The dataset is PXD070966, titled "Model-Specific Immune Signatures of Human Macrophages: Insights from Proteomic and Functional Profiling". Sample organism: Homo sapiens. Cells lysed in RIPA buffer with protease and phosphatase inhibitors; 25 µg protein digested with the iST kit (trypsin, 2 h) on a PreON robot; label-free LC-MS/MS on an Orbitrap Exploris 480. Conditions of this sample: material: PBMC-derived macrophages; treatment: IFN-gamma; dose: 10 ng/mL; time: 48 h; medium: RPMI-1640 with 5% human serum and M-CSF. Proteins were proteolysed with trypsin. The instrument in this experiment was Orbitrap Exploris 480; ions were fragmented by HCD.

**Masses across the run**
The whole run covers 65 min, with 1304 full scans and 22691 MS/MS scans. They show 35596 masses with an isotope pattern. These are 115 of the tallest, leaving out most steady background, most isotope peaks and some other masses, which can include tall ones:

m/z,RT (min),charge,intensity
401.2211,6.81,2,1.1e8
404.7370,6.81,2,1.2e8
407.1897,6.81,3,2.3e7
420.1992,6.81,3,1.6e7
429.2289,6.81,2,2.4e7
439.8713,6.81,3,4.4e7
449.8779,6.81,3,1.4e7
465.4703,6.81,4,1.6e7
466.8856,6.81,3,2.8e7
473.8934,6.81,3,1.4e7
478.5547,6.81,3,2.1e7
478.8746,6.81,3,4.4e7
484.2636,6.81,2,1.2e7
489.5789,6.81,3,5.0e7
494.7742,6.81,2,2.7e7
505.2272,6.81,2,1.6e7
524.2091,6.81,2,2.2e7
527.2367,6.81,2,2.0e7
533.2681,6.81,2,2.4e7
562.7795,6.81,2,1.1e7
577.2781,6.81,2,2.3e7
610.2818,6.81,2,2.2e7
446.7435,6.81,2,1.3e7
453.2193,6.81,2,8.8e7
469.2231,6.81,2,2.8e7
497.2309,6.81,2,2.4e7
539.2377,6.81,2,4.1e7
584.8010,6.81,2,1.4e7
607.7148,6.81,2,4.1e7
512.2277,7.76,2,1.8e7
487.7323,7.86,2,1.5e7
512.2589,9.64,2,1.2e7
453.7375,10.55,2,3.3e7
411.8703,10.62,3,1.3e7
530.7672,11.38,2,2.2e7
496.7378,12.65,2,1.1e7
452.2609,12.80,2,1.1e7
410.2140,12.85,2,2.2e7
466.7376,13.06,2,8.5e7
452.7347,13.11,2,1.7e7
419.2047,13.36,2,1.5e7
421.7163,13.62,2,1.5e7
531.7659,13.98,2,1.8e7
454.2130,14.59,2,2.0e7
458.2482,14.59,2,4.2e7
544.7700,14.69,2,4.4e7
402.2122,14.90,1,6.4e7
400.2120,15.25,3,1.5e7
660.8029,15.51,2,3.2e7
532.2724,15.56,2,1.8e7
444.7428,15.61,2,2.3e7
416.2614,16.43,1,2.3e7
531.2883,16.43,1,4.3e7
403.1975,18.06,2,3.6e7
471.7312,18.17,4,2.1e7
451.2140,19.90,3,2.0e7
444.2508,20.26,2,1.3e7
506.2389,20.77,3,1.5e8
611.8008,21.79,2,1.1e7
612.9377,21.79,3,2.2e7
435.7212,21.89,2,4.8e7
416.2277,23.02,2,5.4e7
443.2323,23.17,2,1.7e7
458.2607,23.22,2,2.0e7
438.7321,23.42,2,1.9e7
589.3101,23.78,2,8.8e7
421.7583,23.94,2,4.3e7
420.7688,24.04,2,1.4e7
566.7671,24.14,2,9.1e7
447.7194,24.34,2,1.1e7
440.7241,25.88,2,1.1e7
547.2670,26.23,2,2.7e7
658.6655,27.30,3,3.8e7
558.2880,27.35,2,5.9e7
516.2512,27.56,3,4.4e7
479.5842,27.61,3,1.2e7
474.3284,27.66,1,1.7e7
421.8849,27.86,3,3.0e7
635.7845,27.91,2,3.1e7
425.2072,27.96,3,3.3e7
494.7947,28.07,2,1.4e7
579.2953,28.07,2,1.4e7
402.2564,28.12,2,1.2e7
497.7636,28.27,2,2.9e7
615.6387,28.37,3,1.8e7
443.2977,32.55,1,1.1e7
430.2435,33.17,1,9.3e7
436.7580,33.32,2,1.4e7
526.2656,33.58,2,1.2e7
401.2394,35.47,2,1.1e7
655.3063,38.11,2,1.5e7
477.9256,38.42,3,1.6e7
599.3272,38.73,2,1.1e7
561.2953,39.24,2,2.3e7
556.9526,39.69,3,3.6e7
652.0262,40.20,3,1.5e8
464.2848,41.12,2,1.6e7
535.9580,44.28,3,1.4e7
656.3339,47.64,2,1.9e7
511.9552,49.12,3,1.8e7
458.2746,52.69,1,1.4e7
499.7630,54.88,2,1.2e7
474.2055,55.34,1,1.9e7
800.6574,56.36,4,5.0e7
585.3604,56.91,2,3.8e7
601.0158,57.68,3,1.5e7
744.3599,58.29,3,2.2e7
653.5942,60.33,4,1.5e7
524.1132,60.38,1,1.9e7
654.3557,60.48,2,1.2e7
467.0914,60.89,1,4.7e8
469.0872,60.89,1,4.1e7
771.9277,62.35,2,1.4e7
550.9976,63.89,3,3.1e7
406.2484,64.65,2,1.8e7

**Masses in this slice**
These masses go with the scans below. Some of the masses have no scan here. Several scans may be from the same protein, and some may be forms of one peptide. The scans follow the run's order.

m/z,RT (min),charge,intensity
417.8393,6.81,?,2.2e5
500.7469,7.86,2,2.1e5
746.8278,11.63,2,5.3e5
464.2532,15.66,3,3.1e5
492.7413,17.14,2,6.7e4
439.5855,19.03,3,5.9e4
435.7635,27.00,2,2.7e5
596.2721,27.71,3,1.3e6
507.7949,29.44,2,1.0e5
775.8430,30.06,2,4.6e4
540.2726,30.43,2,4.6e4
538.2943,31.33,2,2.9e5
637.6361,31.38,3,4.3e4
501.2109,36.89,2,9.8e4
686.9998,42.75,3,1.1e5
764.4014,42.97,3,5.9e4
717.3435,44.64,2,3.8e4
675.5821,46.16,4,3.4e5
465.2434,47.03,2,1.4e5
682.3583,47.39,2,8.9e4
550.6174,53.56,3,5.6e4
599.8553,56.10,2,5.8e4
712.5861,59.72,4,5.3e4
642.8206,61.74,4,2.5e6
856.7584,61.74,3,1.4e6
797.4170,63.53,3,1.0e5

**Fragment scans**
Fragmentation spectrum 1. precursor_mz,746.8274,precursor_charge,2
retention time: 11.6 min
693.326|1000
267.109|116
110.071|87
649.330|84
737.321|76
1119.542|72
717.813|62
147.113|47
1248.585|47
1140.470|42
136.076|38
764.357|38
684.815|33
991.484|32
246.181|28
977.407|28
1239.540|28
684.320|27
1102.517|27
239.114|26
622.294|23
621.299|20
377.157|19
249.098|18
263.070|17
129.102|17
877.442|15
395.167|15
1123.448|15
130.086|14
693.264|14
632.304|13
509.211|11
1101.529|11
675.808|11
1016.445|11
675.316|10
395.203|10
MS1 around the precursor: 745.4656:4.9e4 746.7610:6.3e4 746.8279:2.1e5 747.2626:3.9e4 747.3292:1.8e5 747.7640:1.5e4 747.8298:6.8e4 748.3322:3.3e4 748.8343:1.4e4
Peak identities: none made
Interpretation: not identified

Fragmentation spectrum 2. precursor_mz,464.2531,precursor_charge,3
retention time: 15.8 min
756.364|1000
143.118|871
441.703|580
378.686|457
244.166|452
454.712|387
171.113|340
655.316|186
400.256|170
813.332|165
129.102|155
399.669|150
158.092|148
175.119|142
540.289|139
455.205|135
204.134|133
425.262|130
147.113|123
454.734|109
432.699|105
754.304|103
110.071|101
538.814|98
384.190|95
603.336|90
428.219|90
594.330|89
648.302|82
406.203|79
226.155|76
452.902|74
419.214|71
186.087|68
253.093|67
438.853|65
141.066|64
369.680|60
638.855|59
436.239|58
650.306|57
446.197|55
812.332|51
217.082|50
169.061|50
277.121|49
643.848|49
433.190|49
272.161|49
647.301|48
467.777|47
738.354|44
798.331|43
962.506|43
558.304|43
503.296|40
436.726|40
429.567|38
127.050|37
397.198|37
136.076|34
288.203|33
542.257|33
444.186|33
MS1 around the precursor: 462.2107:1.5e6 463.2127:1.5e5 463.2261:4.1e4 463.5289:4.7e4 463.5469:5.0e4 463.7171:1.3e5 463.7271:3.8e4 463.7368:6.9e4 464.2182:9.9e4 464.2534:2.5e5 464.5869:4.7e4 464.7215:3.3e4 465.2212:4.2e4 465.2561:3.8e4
Peak identities:
m/z 110.07: immonium H
m/z 129.10: y1-H2O
m/z 147.11: y1
m/z 158.09: a2
m/z 169.06: b2-NH3
m/z 186.09: b2
m/z 226.16: y2-H2O
m/z 244.17: y2
m/z 467.78: y8^2+
m/z 503.30: y9^2+
m/z 538.81: y10^2+
m/z 594.33: y11-H2O^2+
m/z 603.34: y11^2+
m/z 638.86: y12^2+
Interpretation: NAEAAHQAQLIPK
Reliability: 99%
Other candidates: none

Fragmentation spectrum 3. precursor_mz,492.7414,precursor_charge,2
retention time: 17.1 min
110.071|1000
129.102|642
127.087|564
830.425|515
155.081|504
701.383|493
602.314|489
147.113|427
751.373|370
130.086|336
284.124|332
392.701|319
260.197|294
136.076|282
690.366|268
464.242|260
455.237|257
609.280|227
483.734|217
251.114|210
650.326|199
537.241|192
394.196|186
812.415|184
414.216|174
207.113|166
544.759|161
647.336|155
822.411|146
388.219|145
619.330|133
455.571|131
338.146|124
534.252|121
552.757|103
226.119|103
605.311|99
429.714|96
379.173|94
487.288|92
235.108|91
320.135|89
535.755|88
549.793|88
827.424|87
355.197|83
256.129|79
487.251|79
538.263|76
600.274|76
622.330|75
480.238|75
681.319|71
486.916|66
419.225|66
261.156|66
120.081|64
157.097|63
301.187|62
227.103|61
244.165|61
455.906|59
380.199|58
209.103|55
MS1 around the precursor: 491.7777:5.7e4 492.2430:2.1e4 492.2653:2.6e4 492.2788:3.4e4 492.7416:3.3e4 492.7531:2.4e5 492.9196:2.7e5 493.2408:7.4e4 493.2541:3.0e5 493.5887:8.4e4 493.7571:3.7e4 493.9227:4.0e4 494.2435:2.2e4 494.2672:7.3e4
Peak identities:
m/z 110.07: immonium H
m/z 129.10: y1-H2O
m/z 130.09: y1-NH3
m/z 147.11: y1
m/z 226.12: b4^2+
m/z 261.16: y2
m/z 320.14: b3-H2O
m/z 338.15: b3
m/z 392.70: y7^2+
m/z 419.23: y4
m/z 483.73: p-H2O^2+
m/z 534.25: y5
m/z 647.34: y6
Interpretation: EAHIDSANK
Reliability: 99%
Other candidates: none

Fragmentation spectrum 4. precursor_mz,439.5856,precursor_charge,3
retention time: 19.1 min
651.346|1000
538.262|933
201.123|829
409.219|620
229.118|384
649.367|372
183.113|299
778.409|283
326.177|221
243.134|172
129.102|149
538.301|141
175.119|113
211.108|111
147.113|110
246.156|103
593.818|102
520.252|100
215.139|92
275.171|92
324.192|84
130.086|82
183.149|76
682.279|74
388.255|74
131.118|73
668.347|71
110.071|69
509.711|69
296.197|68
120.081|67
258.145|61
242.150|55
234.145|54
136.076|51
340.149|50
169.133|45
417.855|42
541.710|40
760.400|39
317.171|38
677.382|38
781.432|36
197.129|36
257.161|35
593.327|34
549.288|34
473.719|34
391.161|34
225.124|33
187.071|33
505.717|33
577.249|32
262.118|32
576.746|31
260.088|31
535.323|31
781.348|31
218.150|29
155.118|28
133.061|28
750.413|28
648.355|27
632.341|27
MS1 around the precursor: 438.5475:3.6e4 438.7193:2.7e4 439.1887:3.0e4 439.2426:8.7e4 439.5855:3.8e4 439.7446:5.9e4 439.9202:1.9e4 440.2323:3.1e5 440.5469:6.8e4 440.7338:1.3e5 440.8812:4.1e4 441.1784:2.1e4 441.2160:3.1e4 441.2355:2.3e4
Peak identities:
m/z 129.10: y1-H2O
m/z 130.09: y1-NH3
m/z 147.11: y1
m/z 201.12: y2-NH3
m/z 218.15: y2
m/z 225.12: b2-NH3
m/z 242.15: b2
m/z 538.30: y9^2+
m/z 549.29: y5
m/z 593.33: y10-H2O^2+
m/z 593.82: y10-NH3^2+
m/z 648.36: y6
Interpretation: LQLEK[+57.0215]VTTEAK
Reliability: 65%
Other candidates: none

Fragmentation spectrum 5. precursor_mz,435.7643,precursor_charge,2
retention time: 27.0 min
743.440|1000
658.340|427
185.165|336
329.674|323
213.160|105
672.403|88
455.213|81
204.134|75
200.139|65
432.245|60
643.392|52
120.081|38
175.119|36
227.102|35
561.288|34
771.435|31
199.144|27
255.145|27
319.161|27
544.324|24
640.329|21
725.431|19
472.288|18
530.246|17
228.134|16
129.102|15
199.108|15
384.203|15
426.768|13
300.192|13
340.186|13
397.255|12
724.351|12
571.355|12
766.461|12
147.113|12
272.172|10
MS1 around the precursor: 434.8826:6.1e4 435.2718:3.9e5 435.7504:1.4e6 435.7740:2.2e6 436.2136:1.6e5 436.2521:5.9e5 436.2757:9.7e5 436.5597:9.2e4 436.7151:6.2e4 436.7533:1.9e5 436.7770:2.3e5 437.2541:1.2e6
Peak identities:
m/z 120.08: immonium F
m/z 129.10: y1-H2O
m/z 147.11: y1
m/z 200.14: a2
m/z 228.13: b2
m/z 397.26: y3
m/z 544.32: y4
m/z 643.39: y5
Interpretation: NLVFHLK
Reliability: 90%
Other candidates: none

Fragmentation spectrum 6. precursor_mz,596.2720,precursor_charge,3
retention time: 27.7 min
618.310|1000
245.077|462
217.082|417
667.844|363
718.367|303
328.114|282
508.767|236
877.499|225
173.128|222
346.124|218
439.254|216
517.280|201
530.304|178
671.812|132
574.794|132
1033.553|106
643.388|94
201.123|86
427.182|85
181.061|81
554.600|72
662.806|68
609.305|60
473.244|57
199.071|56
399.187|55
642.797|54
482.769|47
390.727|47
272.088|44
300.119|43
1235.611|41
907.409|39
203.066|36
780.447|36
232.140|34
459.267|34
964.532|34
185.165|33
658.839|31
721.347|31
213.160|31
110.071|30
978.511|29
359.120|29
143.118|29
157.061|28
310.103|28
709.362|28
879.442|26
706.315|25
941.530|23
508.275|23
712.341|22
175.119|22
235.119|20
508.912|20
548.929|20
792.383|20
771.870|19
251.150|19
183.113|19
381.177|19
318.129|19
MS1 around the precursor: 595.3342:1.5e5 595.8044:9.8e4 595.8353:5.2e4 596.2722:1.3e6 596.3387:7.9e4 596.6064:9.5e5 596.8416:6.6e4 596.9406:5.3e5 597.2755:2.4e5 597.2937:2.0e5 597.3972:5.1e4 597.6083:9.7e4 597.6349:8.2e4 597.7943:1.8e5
Peak identities: none made
Interpretation: unknown

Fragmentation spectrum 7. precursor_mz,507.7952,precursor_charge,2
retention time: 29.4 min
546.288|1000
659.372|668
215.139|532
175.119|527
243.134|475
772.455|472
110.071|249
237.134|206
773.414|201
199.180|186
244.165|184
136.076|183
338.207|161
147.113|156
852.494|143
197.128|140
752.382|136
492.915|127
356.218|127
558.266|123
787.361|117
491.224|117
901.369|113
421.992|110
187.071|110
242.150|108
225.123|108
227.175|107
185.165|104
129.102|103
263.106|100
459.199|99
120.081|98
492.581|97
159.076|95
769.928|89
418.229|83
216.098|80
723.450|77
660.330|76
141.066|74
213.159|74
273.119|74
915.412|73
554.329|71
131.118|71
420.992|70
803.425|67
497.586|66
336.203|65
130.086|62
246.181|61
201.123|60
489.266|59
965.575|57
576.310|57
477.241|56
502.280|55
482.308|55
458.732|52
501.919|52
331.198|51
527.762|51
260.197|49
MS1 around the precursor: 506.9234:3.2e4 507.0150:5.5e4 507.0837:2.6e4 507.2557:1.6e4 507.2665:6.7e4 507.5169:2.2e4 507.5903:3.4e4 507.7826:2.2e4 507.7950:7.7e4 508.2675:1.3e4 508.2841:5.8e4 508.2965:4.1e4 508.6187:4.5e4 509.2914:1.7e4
Peak identities:
m/z 129.10: y1-H2O
m/z 130.09: y1-NH3
m/z 141.07: internal AS-H2O
m/z 147.11: y1
m/z 159.08: internal AS
m/z 199.18: internal LL-CO
m/z 215.14: a2
m/z 216.10: internal GAS
m/z 225.12: b2-H2O
m/z 227.18: internal LL
m/z 242.15: internal LGA
m/z 243.13: b2
m/z 244.17: y2
m/z 331.20: y3
m/z 338.21: b3-H2O
m/z 356.22: b3
m/z 418.23: y4
m/z 489.27: y5
m/z 546.29: y6
m/z 659.37: y7
m/z 772.46: y8
Interpretation: ELLLGASSPK
Reliability: 99%
Other candidates: none
Apparently also in the isolation window: HTGYVIELQHVVK/3 at m/z 508.28, with y2 246.18, b4 459.20, y4 482.31, b5 558.27, y6 723.45, y7 852.49, y8 965.58

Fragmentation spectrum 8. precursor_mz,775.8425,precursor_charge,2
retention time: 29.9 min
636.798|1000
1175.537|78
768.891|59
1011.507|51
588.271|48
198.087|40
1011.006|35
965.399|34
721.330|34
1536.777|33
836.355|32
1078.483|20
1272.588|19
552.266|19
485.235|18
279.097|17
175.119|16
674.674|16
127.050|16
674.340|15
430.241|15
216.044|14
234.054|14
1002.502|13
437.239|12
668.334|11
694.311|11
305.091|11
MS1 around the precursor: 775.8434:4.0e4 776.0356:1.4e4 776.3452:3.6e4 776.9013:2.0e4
Peak identities:
m/z 175.12: y1
m/z 279.10: b2
m/z 430.24: y4
m/z 437.24: internal PPLE
m/z 552.27: internal PPLED
m/z 588.27: y11^2+
m/z 636.80: y12^2+
m/z 694.31: y13^2+
m/z 721.33: y7
m/z 836.36: y8
m/z 965.40: y9
m/z 1078.48: y10
m/z 1175.54: y11
m/z 1272.59: y12
Interpretation: YDPPLEDGAM[+31.9898]PSAR
Reliability: 85%
Other candidates: none

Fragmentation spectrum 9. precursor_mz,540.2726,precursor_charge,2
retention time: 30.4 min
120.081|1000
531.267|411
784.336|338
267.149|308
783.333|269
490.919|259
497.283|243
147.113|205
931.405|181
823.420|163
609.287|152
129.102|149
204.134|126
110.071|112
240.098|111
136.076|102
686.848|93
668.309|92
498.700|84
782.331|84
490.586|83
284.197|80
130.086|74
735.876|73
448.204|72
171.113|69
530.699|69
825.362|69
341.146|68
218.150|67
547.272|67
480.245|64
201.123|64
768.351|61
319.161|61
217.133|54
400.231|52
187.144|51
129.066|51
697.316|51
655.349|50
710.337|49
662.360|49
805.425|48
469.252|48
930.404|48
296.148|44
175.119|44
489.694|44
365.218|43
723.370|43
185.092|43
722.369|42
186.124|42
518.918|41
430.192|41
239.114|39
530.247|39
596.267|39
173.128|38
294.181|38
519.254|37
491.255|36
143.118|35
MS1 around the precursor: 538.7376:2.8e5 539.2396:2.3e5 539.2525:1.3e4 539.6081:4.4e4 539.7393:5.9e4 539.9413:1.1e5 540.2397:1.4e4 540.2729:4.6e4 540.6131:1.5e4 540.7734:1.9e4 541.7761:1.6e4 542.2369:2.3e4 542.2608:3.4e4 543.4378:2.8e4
Peak identities:
m/z 120.08: immonium F
m/z 129.10: y1-H2O
m/z 130.09: y1-NH3
m/z 147.11: y1
m/z 239.11: b2-H2O
m/z 240.10: b2-NH3
m/z 294.18: y2
m/z 341.15: b3-NH3
m/z 365.22: y3
m/z 480.25: y4
m/z 531.27: p-H2O^2+
m/z 609.29: y5
m/z 697.32: b6-H2O
m/z 722.37: y6
m/z 768.35: b7-H2O
m/z 823.42: y7
Interpretation: QQTLEDAFK
Reliability: 99%
Other candidates: none

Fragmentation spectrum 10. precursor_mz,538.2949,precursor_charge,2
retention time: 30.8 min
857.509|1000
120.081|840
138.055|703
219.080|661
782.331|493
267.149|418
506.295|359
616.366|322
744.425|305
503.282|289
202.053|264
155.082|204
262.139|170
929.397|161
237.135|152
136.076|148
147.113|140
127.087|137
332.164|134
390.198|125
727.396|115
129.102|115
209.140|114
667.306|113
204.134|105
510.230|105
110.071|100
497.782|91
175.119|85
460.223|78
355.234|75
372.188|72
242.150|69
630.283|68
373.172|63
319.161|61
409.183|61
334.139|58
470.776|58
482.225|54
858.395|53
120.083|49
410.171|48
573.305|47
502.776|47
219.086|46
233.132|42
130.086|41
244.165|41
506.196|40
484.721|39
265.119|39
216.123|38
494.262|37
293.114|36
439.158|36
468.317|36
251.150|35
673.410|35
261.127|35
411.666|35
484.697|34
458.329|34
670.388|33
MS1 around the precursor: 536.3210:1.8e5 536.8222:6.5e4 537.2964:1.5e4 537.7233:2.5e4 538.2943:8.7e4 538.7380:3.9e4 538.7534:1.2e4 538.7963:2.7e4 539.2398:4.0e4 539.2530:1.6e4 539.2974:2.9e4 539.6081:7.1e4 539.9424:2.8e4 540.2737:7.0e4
Peak identities:
m/z 129.10: y1-H2O
m/z 130.09: y1-NH3
m/z 147.11: y1
m/z 155.08: b2-CH4SO
m/z 219.08: b2
m/z 262.14: y2
m/z 332.16: b3
m/z 355.23: internal LQL
m/z 372.19: y3-H2O
m/z 373.17: y3-NH3
m/z 390.20: y3
m/z 460.22: b4
m/z 468.32: internal LQLL
m/z 470.78: y8-CH4SO^2+
m/z 494.26: y8-NH3^2+
m/z 502.78: y8^2+
m/z 503.28: y4
m/z 506.30: p-CH4SO^2+
m/z 573.31: b5
m/z 616.37: y5
m/z 727.40: y6-NH3
m/z 744.43: y6
m/z 857.51: y7
Interpretation: AM[+15.9949]LQLLQDK
Reliability: 99%
Other candidates: none
Apparently also in the isolation window: FFDANYDGK/2 at m/z 538.74, with y2 204.13, y3 319.16, b3 410.17, y4 482.23, y6 667.31, y7 782.33, y8 929.40

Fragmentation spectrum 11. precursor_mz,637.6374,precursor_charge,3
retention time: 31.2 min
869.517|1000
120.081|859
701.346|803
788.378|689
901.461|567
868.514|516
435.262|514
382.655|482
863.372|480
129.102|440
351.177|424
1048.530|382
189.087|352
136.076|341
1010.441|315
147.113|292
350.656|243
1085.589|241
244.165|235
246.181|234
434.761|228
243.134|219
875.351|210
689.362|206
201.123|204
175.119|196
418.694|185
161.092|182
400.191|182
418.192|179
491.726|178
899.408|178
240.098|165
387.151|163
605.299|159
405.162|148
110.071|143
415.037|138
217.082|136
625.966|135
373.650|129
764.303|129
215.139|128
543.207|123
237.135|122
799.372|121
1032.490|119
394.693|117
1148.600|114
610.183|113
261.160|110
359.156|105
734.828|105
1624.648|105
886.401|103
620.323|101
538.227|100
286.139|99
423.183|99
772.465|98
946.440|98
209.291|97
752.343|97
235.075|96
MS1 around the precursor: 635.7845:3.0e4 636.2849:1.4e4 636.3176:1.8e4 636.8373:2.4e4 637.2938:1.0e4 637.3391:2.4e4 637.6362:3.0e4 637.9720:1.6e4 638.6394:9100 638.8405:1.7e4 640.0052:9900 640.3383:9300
Peak identities:
m/z 110.07: immonium H
m/z 120.08: immonium F
m/z 129.10: y1-H2O
m/z 136.08: immonium Y
m/z 147.11: y1
m/z 161.09: internal ST-CO
m/z 189.09: internal ST
m/z 201.12: internal LS
m/z 235.08: b2
m/z 246.18: y2
m/z 261.16: internal FL
m/z 351.18: y6^2+
m/z 373.65: b6-H2O^2+
m/z 382.66: b6^2+
m/z 394.69: y7^2+
m/z 423.18: b7-H2O^2+
m/z 701.35: y6
m/z 764.30: b6
m/z 788.38: y7
m/z 799.37: b7-CH4SO
m/z 863.37: b7
m/z 901.46: y8
m/z 946.44: b8-CH4SO
m/z 1010.44: b8
m/z 1048.53: y9
Interpretation: M[+15.9949]STYHQVFLSPNEDVK
Reliability: 99%
Other candidates: none

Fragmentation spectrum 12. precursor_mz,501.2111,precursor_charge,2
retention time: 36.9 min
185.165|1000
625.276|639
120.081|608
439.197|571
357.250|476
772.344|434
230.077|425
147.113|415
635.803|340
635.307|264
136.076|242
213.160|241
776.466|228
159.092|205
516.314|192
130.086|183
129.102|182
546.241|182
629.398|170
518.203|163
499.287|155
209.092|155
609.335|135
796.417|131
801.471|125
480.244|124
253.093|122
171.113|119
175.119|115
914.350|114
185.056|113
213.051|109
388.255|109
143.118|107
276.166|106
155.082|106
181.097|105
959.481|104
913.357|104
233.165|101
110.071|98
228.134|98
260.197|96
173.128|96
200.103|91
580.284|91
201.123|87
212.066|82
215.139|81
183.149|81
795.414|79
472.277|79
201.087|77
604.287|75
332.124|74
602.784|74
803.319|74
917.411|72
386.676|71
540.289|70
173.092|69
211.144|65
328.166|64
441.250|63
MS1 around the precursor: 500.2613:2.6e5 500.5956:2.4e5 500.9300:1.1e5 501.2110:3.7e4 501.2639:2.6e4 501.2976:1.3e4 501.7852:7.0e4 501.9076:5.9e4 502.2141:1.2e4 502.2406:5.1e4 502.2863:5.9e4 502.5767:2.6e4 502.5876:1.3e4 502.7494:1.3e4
Peak identities:
m/z 120.08: immonium F
m/z 159.09: immonium W
m/z 175.12: y1
m/z 212.07: b2-H2O
m/z 213.05: b2-NH3
m/z 230.08: b2
m/z 276.17: y2
m/z 386.68: y5^2+
m/z 439.20: y3
m/z 625.28: y4
m/z 772.34: y5
Interpretation: DNFWM[+31.9898]TR
Reliability: 90%
Other candidates: none

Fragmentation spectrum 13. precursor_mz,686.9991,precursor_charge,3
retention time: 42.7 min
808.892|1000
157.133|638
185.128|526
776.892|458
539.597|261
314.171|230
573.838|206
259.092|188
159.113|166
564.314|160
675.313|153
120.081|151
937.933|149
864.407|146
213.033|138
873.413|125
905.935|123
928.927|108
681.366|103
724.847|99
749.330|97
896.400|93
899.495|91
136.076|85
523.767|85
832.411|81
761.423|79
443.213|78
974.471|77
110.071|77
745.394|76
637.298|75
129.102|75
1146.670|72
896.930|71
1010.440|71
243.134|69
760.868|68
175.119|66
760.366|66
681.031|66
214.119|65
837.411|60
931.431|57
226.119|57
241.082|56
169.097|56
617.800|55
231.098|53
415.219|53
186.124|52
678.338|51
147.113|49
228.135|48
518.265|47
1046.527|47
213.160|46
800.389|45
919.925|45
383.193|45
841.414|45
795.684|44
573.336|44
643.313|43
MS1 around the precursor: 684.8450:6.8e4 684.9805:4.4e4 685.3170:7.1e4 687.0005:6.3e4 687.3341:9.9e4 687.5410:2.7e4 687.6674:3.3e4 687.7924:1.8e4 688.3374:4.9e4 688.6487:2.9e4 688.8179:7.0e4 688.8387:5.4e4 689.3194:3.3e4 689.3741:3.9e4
Peak identities:
m/z 110.07: immonium H
m/z 157.13: a2
m/z 169.10: internal PA
m/z 175.12: y1
m/z 185.13: b2
m/z 231.10: internal EE-CO
m/z 241.08: internal EE-H2O
m/z 243.13: internal LE
m/z 259.09: internal EE
m/z 314.17: b3
m/z 383.19: internal PAVD
m/z 415.22: a4
m/z 443.21: b4
m/z 617.80: y10^2+
m/z 637.30: y5
m/z 643.31: y11-CH4SO^2+
m/z 675.31: y11^2+
m/z 724.85: y12^2+
m/z 760.37: y13^2+
m/z 760.87: y13^2+ iso1
m/z 776.89: y14-CH4SO^2+
m/z 808.89: y14^2+
m/z 837.41: y7
m/z 841.41: y15-CH4SO^2+
m/z 864.41: y15-H2O^2+
m/z 873.41: y15^2+
m/z 905.94: y16-CH4SO^2+
m/z 928.93: y16-H2O^2+
m/z 937.93: y16^2+
m/z 974.47: y8
Interpretation: ALEEPAVDM[+15.9949]LHTVTDM[+15.9949]VR
Reliability: 99%
Other candidates: none

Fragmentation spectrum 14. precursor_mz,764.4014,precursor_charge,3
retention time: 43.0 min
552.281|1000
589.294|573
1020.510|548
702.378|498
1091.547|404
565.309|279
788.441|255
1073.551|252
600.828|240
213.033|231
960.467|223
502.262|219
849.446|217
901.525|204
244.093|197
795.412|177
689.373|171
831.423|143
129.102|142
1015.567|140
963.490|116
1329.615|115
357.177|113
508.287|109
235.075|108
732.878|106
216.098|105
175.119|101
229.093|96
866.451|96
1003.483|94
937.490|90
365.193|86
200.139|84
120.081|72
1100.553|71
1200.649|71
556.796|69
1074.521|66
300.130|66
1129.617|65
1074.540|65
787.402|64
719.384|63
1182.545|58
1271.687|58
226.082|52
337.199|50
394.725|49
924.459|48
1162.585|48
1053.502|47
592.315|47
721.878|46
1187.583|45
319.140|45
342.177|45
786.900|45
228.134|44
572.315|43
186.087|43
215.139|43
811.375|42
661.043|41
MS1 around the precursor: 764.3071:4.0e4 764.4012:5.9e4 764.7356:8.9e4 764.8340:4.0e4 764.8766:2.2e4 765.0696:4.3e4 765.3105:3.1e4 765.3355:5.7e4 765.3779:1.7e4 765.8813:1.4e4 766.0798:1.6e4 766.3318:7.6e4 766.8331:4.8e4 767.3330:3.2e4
Peak identities:
m/z 120.08: immonium F
m/z 175.12: y1
m/z 186.09: internal NA
m/z 200.14: a3
m/z 228.13: b3
m/z 229.09: internal NN
m/z 300.13: internal NNA
m/z 319.14: internal GNF
m/z 337.20: a4
m/z 342.18: internal INN
m/z 365.19: b4
m/z 394.73: b8^2+
m/z 502.26: y4
m/z 508.29: b10^2+
m/z 556.80: b11-NH3^2+
m/z 565.31: b11^2+
m/z 589.29: y5
m/z 592.32: b12-NH3^2+
m/z 600.83: b12^2+
m/z 689.37: b7
m/z 702.38: y6
m/z 721.88: b15^2+
m/z 786.90: b16-NH3^2+
m/z 787.40: b16-NH3^2+ iso1
m/z 788.44: b8
m/z 795.41: b16^2+
m/z 849.45: y7
m/z 901.53: b9
m/z 963.49: y8
m/z 1003.48: y9-NH3
m/z 1015.57: b10
m/z 1020.51: y9
m/z 1074.52: y10-NH3
m/z 1091.55: y10
m/z 1129.62: b11
m/z 1162.59: y11
m/z 1200.65: b12
m/z 1271.69: b13
Interpretation: VAGHPNIVINNAAGNFISPTER
Reliability: 99%
Other candidates: none

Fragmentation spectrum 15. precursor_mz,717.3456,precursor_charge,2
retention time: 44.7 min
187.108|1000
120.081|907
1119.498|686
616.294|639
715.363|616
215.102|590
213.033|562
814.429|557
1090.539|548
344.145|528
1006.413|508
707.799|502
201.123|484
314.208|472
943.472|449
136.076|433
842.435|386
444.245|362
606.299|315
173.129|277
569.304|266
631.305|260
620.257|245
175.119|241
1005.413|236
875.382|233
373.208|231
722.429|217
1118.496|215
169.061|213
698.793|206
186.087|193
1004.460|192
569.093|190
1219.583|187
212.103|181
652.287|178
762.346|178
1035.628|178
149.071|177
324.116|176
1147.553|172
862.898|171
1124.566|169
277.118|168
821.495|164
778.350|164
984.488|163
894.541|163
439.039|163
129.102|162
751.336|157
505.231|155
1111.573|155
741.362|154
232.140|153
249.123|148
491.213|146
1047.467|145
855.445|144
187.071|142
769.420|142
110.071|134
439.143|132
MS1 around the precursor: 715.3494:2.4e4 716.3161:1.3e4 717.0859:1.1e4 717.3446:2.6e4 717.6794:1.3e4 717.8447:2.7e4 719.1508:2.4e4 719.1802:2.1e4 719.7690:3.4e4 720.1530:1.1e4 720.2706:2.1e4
Peak identities:
m/z 120.08: immonium F
m/z 129.10: y1-H2O
m/z 187.11: a2
m/z 215.10: b2
m/z 344.15: b3
m/z 373.21: y3
m/z 444.25: y4
m/z 491.21: b4
m/z 505.23: internal VEFE
m/z 616.29: y6
m/z 620.26: b5
m/z 715.36: y7
m/z 814.43: y8
m/z 943.47: y9
m/z 1090.54: y10
m/z 1219.58: y11
Interpretation: DVEFEVVGDAPEK
Reliability: 99%
Other candidates: none

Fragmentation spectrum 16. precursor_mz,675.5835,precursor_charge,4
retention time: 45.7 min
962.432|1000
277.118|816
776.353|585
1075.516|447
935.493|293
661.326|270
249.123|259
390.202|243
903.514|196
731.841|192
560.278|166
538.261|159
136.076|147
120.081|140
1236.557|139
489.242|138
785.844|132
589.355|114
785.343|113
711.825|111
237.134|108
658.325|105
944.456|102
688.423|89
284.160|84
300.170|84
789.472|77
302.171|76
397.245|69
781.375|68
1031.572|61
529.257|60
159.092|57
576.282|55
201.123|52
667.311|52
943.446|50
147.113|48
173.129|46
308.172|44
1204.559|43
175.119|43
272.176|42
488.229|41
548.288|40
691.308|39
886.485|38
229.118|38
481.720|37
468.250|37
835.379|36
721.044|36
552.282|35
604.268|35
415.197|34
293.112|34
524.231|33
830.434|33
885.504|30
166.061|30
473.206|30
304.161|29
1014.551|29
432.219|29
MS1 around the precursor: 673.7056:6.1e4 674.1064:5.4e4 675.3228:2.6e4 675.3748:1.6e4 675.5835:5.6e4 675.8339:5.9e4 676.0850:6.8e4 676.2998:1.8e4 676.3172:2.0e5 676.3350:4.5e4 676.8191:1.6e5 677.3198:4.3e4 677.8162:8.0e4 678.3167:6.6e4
Peak identities:
m/z 147.11: y1
m/z 237.13: b2
m/z 308.17: b3
m/z 589.36: y5
m/z 688.42: y6
m/z 711.83: b12^2+
m/z 776.35: b20^3+
m/z 785.34: b13^2+
m/z 785.84: b13^2+ iso1
m/z 789.47: y7
m/z 885.50: y8-H2O
m/z 886.49: y8-NH3
m/z 903.51: y8
m/z 1014.55: y9-NH3
m/z 1031.57: y9
Interpretation: VHAIQC[+57.0215]DVRDP[+15.9949]DM[+15.9949]VQNTVSELIK
Reliability: 65%
Other candidates: none

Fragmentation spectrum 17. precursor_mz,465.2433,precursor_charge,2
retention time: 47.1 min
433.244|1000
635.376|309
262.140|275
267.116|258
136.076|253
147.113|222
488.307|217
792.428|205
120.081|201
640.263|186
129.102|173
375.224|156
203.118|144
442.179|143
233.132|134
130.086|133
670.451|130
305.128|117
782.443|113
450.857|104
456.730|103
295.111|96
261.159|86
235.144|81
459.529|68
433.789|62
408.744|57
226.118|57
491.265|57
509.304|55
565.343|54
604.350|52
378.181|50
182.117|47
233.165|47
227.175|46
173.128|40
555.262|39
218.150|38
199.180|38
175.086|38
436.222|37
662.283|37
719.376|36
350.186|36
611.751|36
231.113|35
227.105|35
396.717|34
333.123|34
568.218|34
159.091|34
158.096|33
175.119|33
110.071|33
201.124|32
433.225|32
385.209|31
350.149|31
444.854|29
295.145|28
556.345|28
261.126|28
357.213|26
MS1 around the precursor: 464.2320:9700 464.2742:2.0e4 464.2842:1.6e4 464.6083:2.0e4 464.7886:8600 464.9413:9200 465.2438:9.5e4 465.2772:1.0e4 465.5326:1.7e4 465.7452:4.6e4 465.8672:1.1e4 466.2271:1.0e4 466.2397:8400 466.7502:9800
Peak identities:
m/z 120.08: immonium F
m/z 129.10: y1-H2O
m/z 130.09: y1-NH3
m/z 147.11: y1
m/z 231.11: b2-CH4SO
m/z 262.14: y2
m/z 267.12: a2
m/z 295.11: b2
m/z 357.21: y3-H2O
m/z 375.22: y3
m/z 378.18: b3-CH4SO
m/z 433.24: p-CH4SO^2+
m/z 442.18: b3
m/z 456.73: p-NH3^2+
m/z 488.31: y4
m/z 491.27: b4-CH4SO
m/z 555.26: b4
m/z 604.35: b5-CH4SO
m/z 635.38: y5
m/z 719.38: b6-CH4SO
m/z 782.44: y6
Interpretation: M[+15.9949]FFLIDK
Reliability: 99%
Other candidates: none

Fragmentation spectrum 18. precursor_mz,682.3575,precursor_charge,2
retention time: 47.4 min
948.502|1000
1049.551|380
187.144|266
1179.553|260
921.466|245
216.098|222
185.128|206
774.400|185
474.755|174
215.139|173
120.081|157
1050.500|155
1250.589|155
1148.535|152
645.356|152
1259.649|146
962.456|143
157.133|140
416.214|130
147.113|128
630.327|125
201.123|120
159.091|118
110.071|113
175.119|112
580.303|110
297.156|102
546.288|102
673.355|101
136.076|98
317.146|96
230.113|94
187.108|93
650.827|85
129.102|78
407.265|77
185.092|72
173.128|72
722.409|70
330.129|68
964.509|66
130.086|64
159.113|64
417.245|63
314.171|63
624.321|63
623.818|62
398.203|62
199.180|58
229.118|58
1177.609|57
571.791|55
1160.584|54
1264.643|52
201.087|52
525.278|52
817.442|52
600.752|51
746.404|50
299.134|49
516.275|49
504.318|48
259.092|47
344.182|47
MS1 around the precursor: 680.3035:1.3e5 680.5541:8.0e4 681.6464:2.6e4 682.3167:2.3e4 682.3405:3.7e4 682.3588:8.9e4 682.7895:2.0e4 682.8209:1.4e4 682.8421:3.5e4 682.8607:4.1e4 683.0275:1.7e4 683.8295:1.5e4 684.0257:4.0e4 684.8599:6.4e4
Peak identities:
m/z 120.08: immonium F
m/z 129.10: y1-H2O
m/z 130.09: y1-NH3
m/z 147.11: y1
m/z 159.11: a2
m/z 187.11: b2
m/z 297.16: b3-H2O
m/z 299.13: internal SQT-H2O
m/z 317.15: internal SQT
m/z 398.20: b4-H2O
m/z 407.27: y3
m/z 416.21: b4
m/z 474.76: y8^2+
m/z 516.28: y9-H2O^2+
m/z 525.28: y9^2+
m/z 580.30: y10-H2O^2+
m/z 623.82: y11-H2O^2+
m/z 624.32: y11-H2O^2+ iso1
m/z 673.36: p-H2O^2+
m/z 722.41: y6
m/z 948.50: y8
m/z 1049.55: y9
m/z 1160.58: y10-NH3
m/z 1177.61: y10
m/z 1264.64: y11
Interpretation: VSQTPESLDFLK
Reliability: 99%
Other candidates: none
Apparently also in the isolation window: IAEEFEVELER/2 at m/z 682.34, with y1 175.12, b2 185.13, b3 314.17, y3 417.25, y4 546.29, y5 645.36, y6 774.40, y7 921.47, y9 1179.55, y10 1250.59

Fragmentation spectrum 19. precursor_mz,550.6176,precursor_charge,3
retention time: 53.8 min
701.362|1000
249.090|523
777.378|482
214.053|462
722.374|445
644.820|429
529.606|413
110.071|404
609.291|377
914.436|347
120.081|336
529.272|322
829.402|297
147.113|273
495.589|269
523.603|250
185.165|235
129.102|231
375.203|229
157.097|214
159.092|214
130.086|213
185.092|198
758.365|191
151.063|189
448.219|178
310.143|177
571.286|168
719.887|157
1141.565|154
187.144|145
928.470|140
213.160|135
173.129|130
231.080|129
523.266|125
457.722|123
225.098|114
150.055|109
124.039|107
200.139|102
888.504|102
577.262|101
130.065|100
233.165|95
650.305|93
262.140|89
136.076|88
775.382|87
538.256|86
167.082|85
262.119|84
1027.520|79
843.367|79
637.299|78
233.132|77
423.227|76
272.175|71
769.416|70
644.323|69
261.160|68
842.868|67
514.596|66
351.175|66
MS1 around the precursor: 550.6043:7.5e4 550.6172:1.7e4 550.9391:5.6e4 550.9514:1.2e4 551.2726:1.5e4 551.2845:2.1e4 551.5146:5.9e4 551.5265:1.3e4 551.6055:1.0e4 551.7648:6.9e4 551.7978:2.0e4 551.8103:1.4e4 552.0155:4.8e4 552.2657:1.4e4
Peak identities:
m/z 110.07: immonium H
m/z 120.08: immonium F
m/z 129.10: y1-H2O
m/z 130.09: y1-NH3
m/z 147.11: y1
m/z 310.14: y2
m/z 351.18: b6^2+
m/z 375.20: internal FLGG
m/z 423.23: y3
m/z 538.26: y4
m/z 609.29: y5
m/z 644.32: b5
m/z 722.37: y6
m/z 758.37: b7
m/z 829.40: b8
m/z 928.47: b9
Interpretation: HM[+15.9949]VFLGGAVLADIM[+31.9898]K
Reliability: 85%
Other candidates: H[+15.9949]MVFLGGAVLADIM[+31.9898]K - 5%

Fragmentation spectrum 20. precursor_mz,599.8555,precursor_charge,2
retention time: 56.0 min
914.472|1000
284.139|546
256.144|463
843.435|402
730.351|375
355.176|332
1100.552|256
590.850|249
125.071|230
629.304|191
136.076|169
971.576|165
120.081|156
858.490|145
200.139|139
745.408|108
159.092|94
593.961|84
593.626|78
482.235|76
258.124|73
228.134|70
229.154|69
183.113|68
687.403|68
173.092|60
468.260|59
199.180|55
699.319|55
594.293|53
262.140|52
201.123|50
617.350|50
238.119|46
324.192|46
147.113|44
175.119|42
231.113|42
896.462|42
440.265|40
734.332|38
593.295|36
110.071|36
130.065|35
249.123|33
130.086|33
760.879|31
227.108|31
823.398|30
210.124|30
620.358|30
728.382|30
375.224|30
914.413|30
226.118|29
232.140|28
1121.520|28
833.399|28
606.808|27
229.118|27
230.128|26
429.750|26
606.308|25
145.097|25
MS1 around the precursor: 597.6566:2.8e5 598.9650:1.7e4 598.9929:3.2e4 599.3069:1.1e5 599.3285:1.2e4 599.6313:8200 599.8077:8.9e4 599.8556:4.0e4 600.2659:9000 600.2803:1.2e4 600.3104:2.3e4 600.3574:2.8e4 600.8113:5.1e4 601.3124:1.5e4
Peak identities:
m/z 130.09: y1-NH3
m/z 147.11: y1
m/z 200.14: a2
m/z 210.12: b2-H2O
m/z 228.13: b2
m/z 262.14: y2
m/z 324.19: b3-NH3
m/z 375.22: y3
m/z 429.75: y7^2+
m/z 590.85: p-H2O^2+
m/z 617.35: y5
m/z 728.38: y6-NH3
m/z 745.41: y6
m/z 858.49: y7
m/z 971.58: y8
Interpretation: QVILQELLDK
Reliability: 99%
Other candidates: none

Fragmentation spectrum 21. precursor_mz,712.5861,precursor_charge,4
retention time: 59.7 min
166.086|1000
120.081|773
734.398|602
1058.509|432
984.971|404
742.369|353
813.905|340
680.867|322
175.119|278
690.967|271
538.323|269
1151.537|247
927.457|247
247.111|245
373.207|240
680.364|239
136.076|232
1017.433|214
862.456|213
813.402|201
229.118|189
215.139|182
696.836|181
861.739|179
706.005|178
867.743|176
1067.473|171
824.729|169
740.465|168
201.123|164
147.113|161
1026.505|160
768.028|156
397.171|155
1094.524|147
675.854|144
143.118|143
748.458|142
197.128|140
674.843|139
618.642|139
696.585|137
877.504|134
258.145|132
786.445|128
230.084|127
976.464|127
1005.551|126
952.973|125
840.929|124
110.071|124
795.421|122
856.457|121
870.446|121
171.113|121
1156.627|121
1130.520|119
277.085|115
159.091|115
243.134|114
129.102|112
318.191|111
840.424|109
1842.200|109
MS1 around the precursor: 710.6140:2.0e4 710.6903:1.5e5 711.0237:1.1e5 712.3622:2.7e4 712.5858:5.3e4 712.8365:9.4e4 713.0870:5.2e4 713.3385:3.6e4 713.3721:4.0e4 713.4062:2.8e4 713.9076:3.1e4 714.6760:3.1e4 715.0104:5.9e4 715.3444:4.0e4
Peak identities:
m/z 110.07: immonium H
m/z 120.08: immonium F
m/z 136.08: immonium Y
m/z 159.09: immonium W
m/z 175.12: y1
m/z 247.11: b2
m/z 618.64: y14^3+
m/z 675.85: y10^2+
m/z 696.59: p-CH4SO^4+
m/z 696.84: p-CH4SO^4+ iso1
m/z 706.01: y16^3+
m/z 734.40: y5
m/z 768.03: y18^3+
m/z 813.40: y12^2+
m/z 813.91: y12^2+ iso1
m/z 824.73: y20^3+
m/z 862.46: y6
m/z 867.74: y21^3+
m/z 927.46: y14^2+
m/z 952.97: y15-CH4SO^2+
m/z 976.46: y15-NH3^2+
m/z 984.97: y15^2+
m/z 1026.51: y16-CH4SO^2+
m/z 1058.51: y16^2+
m/z 1151.54: y18^2+
Interpretation: VM[+15.9949]EGLDAFDDLM[+15.9949]QHTHIQPWYLR
Reliability: 99%
Other candidates: none

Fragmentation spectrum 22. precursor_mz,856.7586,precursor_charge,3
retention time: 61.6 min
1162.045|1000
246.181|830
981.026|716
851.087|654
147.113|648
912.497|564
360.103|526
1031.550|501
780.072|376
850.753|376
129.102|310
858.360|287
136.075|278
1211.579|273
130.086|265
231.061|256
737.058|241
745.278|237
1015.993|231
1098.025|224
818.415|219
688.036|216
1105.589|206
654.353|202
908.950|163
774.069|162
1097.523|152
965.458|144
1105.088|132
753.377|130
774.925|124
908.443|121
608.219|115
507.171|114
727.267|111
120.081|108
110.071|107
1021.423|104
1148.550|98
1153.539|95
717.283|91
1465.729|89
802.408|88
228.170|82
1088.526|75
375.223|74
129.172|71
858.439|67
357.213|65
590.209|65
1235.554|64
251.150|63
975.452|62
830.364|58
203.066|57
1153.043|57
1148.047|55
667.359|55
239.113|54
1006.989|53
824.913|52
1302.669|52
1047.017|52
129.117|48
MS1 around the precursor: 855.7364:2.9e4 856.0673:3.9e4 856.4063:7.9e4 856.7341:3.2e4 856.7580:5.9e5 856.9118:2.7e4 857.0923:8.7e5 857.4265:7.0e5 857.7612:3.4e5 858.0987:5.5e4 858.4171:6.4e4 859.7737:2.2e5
Peak identities:
m/z 110.07: immonium H
m/z 120.08: immonium F
m/z 129.10: y1-H2O
m/z 130.09: y1-NH3
m/z 136.08: immonium Y
m/z 147.11: y1
m/z 203.07: a2
m/z 228.17: y2-H2O
m/z 231.06: b2
m/z 239.11: internal TH
m/z 246.18: y2
m/z 251.15: internal HL
m/z 357.21: y3-H2O
m/z 360.10: b3
m/z 375.22: y3
m/z 507.17: b4
m/z 590.21: b5-H2O
m/z 608.22: b5
m/z 667.36: y11^2+
m/z 717.28: a6
m/z 727.27: b6-H2O
m/z 737.06: y18^3+
m/z 745.28: b6
m/z 753.38: y6
m/z 780.07: y19^3+
m/z 802.41: b13^2+
m/z 818.42: y20^3+
m/z 830.36: a7
m/z 850.75: p-H2O^3+
m/z 851.09: p-NH3^3+
m/z 858.36: b7
m/z 908.44: b15^2+
m/z 908.95: b15^2+ iso1
m/z 912.50: y15^2+
m/z 965.46: y8
m/z 981.03: y16^2+
m/z 1006.99: b17-H2O^2+
m/z 1015.99: b17^2+
m/z 1021.42: b8
m/z 1031.55: y17^2+
m/z 1088.53: b18-H2O^2+
m/z 1097.52: b18^2+
m/z 1098.03: b18^2+ iso1
m/z 1105.09: y18^2+
m/z 1105.59: y18^2+ iso1
m/z 1153.04: b19-H2O^2+
m/z 1153.54: b19-NH3^2+
m/z 1162.05: b19^2+
m/z 1211.58: b20^2+
m/z 1235.55: b10
Interpretation: DDEFTHLYTLIVRPDNTYEVK
Reliability: 99%
Other candidates: none

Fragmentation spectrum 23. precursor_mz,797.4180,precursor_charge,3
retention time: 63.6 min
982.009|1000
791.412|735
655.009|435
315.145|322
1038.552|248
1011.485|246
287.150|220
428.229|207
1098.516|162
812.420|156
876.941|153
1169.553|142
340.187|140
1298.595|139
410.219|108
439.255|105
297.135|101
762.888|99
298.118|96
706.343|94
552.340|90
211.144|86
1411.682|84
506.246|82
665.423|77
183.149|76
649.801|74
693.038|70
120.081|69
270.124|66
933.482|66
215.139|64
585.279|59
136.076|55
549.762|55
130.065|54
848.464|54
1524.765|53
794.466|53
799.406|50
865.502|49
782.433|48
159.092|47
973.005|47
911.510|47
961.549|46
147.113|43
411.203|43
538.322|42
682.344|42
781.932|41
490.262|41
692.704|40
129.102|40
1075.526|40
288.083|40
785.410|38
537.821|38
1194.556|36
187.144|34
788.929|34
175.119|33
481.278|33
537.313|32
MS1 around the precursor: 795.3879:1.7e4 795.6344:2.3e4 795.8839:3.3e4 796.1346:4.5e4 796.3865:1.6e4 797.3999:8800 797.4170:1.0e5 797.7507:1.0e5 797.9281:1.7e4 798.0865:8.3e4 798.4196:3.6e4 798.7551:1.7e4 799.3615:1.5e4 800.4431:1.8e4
Peak identities:
m/z 129.10: y1-H2O
m/z 147.11: y1
m/z 159.09: immonium W
m/z 183.15: internal LP-CO
m/z 211.14: internal LP
m/z 287.15: a2
m/z 297.14: b2-H2O
m/z 298.12: b2-NH3
m/z 315.15: b2
m/z 340.19: internal PLE
m/z 410.22: b3-H2O
m/z 411.20: b3-NH3
m/z 428.23: b3
m/z 439.26: internal PLEV
m/z 490.26: y4
m/z 506.25: y9^2+
m/z 549.76: y10^2+
m/z 552.34: internal PLEVL
m/z 585.28: y11^2+
m/z 649.80: y12^2+
m/z 655.01: y18^3+
m/z 665.42: internal PLEVLL
m/z 692.70: y19^3+
m/z 693.04: y19^3+ iso1
m/z 706.34: y13^2+
m/z 762.89: y14^2+
m/z 791.41: p-H2O^3+
m/z 799.41: y7
m/z 812.42: y15^2+
m/z 848.46: b7-H2O
m/z 876.94: y16^2+
m/z 933.48: y17^2+
m/z 961.55: b8-H2O
m/z 973.01: y18-H2O^2+
m/z 982.01: y18^2+
m/z 1011.49: y9
m/z 1038.55: y19^2+
m/z 1098.52: y10
m/z 1169.55: y11
m/z 1298.60: y12
m/z 1411.68: y13
m/z 1524.77: y14
Interpretation: QWLPLEVLLEASPDHATSQQK
Reliability: 99%
Other candidates: none

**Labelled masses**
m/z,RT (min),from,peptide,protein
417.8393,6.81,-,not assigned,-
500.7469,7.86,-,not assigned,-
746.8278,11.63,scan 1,not assigned,-
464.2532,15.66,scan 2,NAEAAHQAQLIPK,WDFY4
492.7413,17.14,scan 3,EAHIDSANK,MYH9
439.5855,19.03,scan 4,LQLEK[+57.0215]VTTEAK (uncertain),"MYH9 (or a close relative), if the peptide is right"
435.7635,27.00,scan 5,NLVFHLK,MX1
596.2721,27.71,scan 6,not assigned,-
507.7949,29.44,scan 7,ELLLGASSPK,WDFY4
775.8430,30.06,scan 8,YDPPLEDGAM[+31.9898]PSAR,CAPZB
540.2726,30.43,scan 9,QQTLEDAFK,WDFY4
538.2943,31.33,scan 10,AM[+15.9949]LQLLQDK,MX1
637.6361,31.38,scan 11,M[+15.9949]STYHQVFLSPNEDVK,WDFY4
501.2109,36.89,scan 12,DNFWM[+31.9898]TR,ACTR2
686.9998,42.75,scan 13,ALEEPAVDM[+15.9949]LHTVTDM[+15.9949]VR,MX1
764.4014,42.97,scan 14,VAGHPNIVINNAAGNFISPTER,DECR1
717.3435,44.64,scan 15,DVEFEVVGDAPEK,UBA2
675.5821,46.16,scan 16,VHAIQC[+57.0215]DVRDP[+15.9949]DM[+15.9949]VQNTVSELIK (uncertain),"DECR1, if the peptide is right"
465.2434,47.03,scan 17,M[+15.9949]FFLIDK,MX1
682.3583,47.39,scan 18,VSQTPESLDFLK,MYO1E
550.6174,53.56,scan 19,HM[+15.9949]VFLGGAVLADIM[+31.9898]K (site uncertain),ACTR2
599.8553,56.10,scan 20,QVILQELLDK,WDFY4
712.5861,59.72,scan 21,VM[+15.9949]EGLDAFDDLM[+15.9949]QHTHIQPWYLR,PTGES2
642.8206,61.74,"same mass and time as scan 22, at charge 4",DDEFTHLYTLIVRPDNTYEVK,CALR
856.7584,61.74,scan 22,DDEFTHLYTLIVRPDNTYEVK,CALR
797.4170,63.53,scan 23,QWLPLEVLLEASPDHATSQQK,WDFY4

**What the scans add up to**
- Scans 2, 7, 9, 11, 20 and 23: 6 peptides of WD repeat- and FYVE domain-containing protein 4 (WDFY4, Q6ZS81). These scans cover residues 1500-1512, 1884-1914, 2087-2102, 2134-2142 and 2378-2387 of its 3184 residues.
- Scans 5, 10, 13 and 17: 4 peptides of Interferon-induced GTP-binding protein Mx1 (MX1, P20591). These scans cover residues 266-272, 372-378, 464-481 and 615-623 of its 662 residues.
- Scans 12 and 19: 2 peptides of Actin-related protein 2 (ACTR2, P61160). These scans cover residues 352-366 and 369-375 of its 394 residues.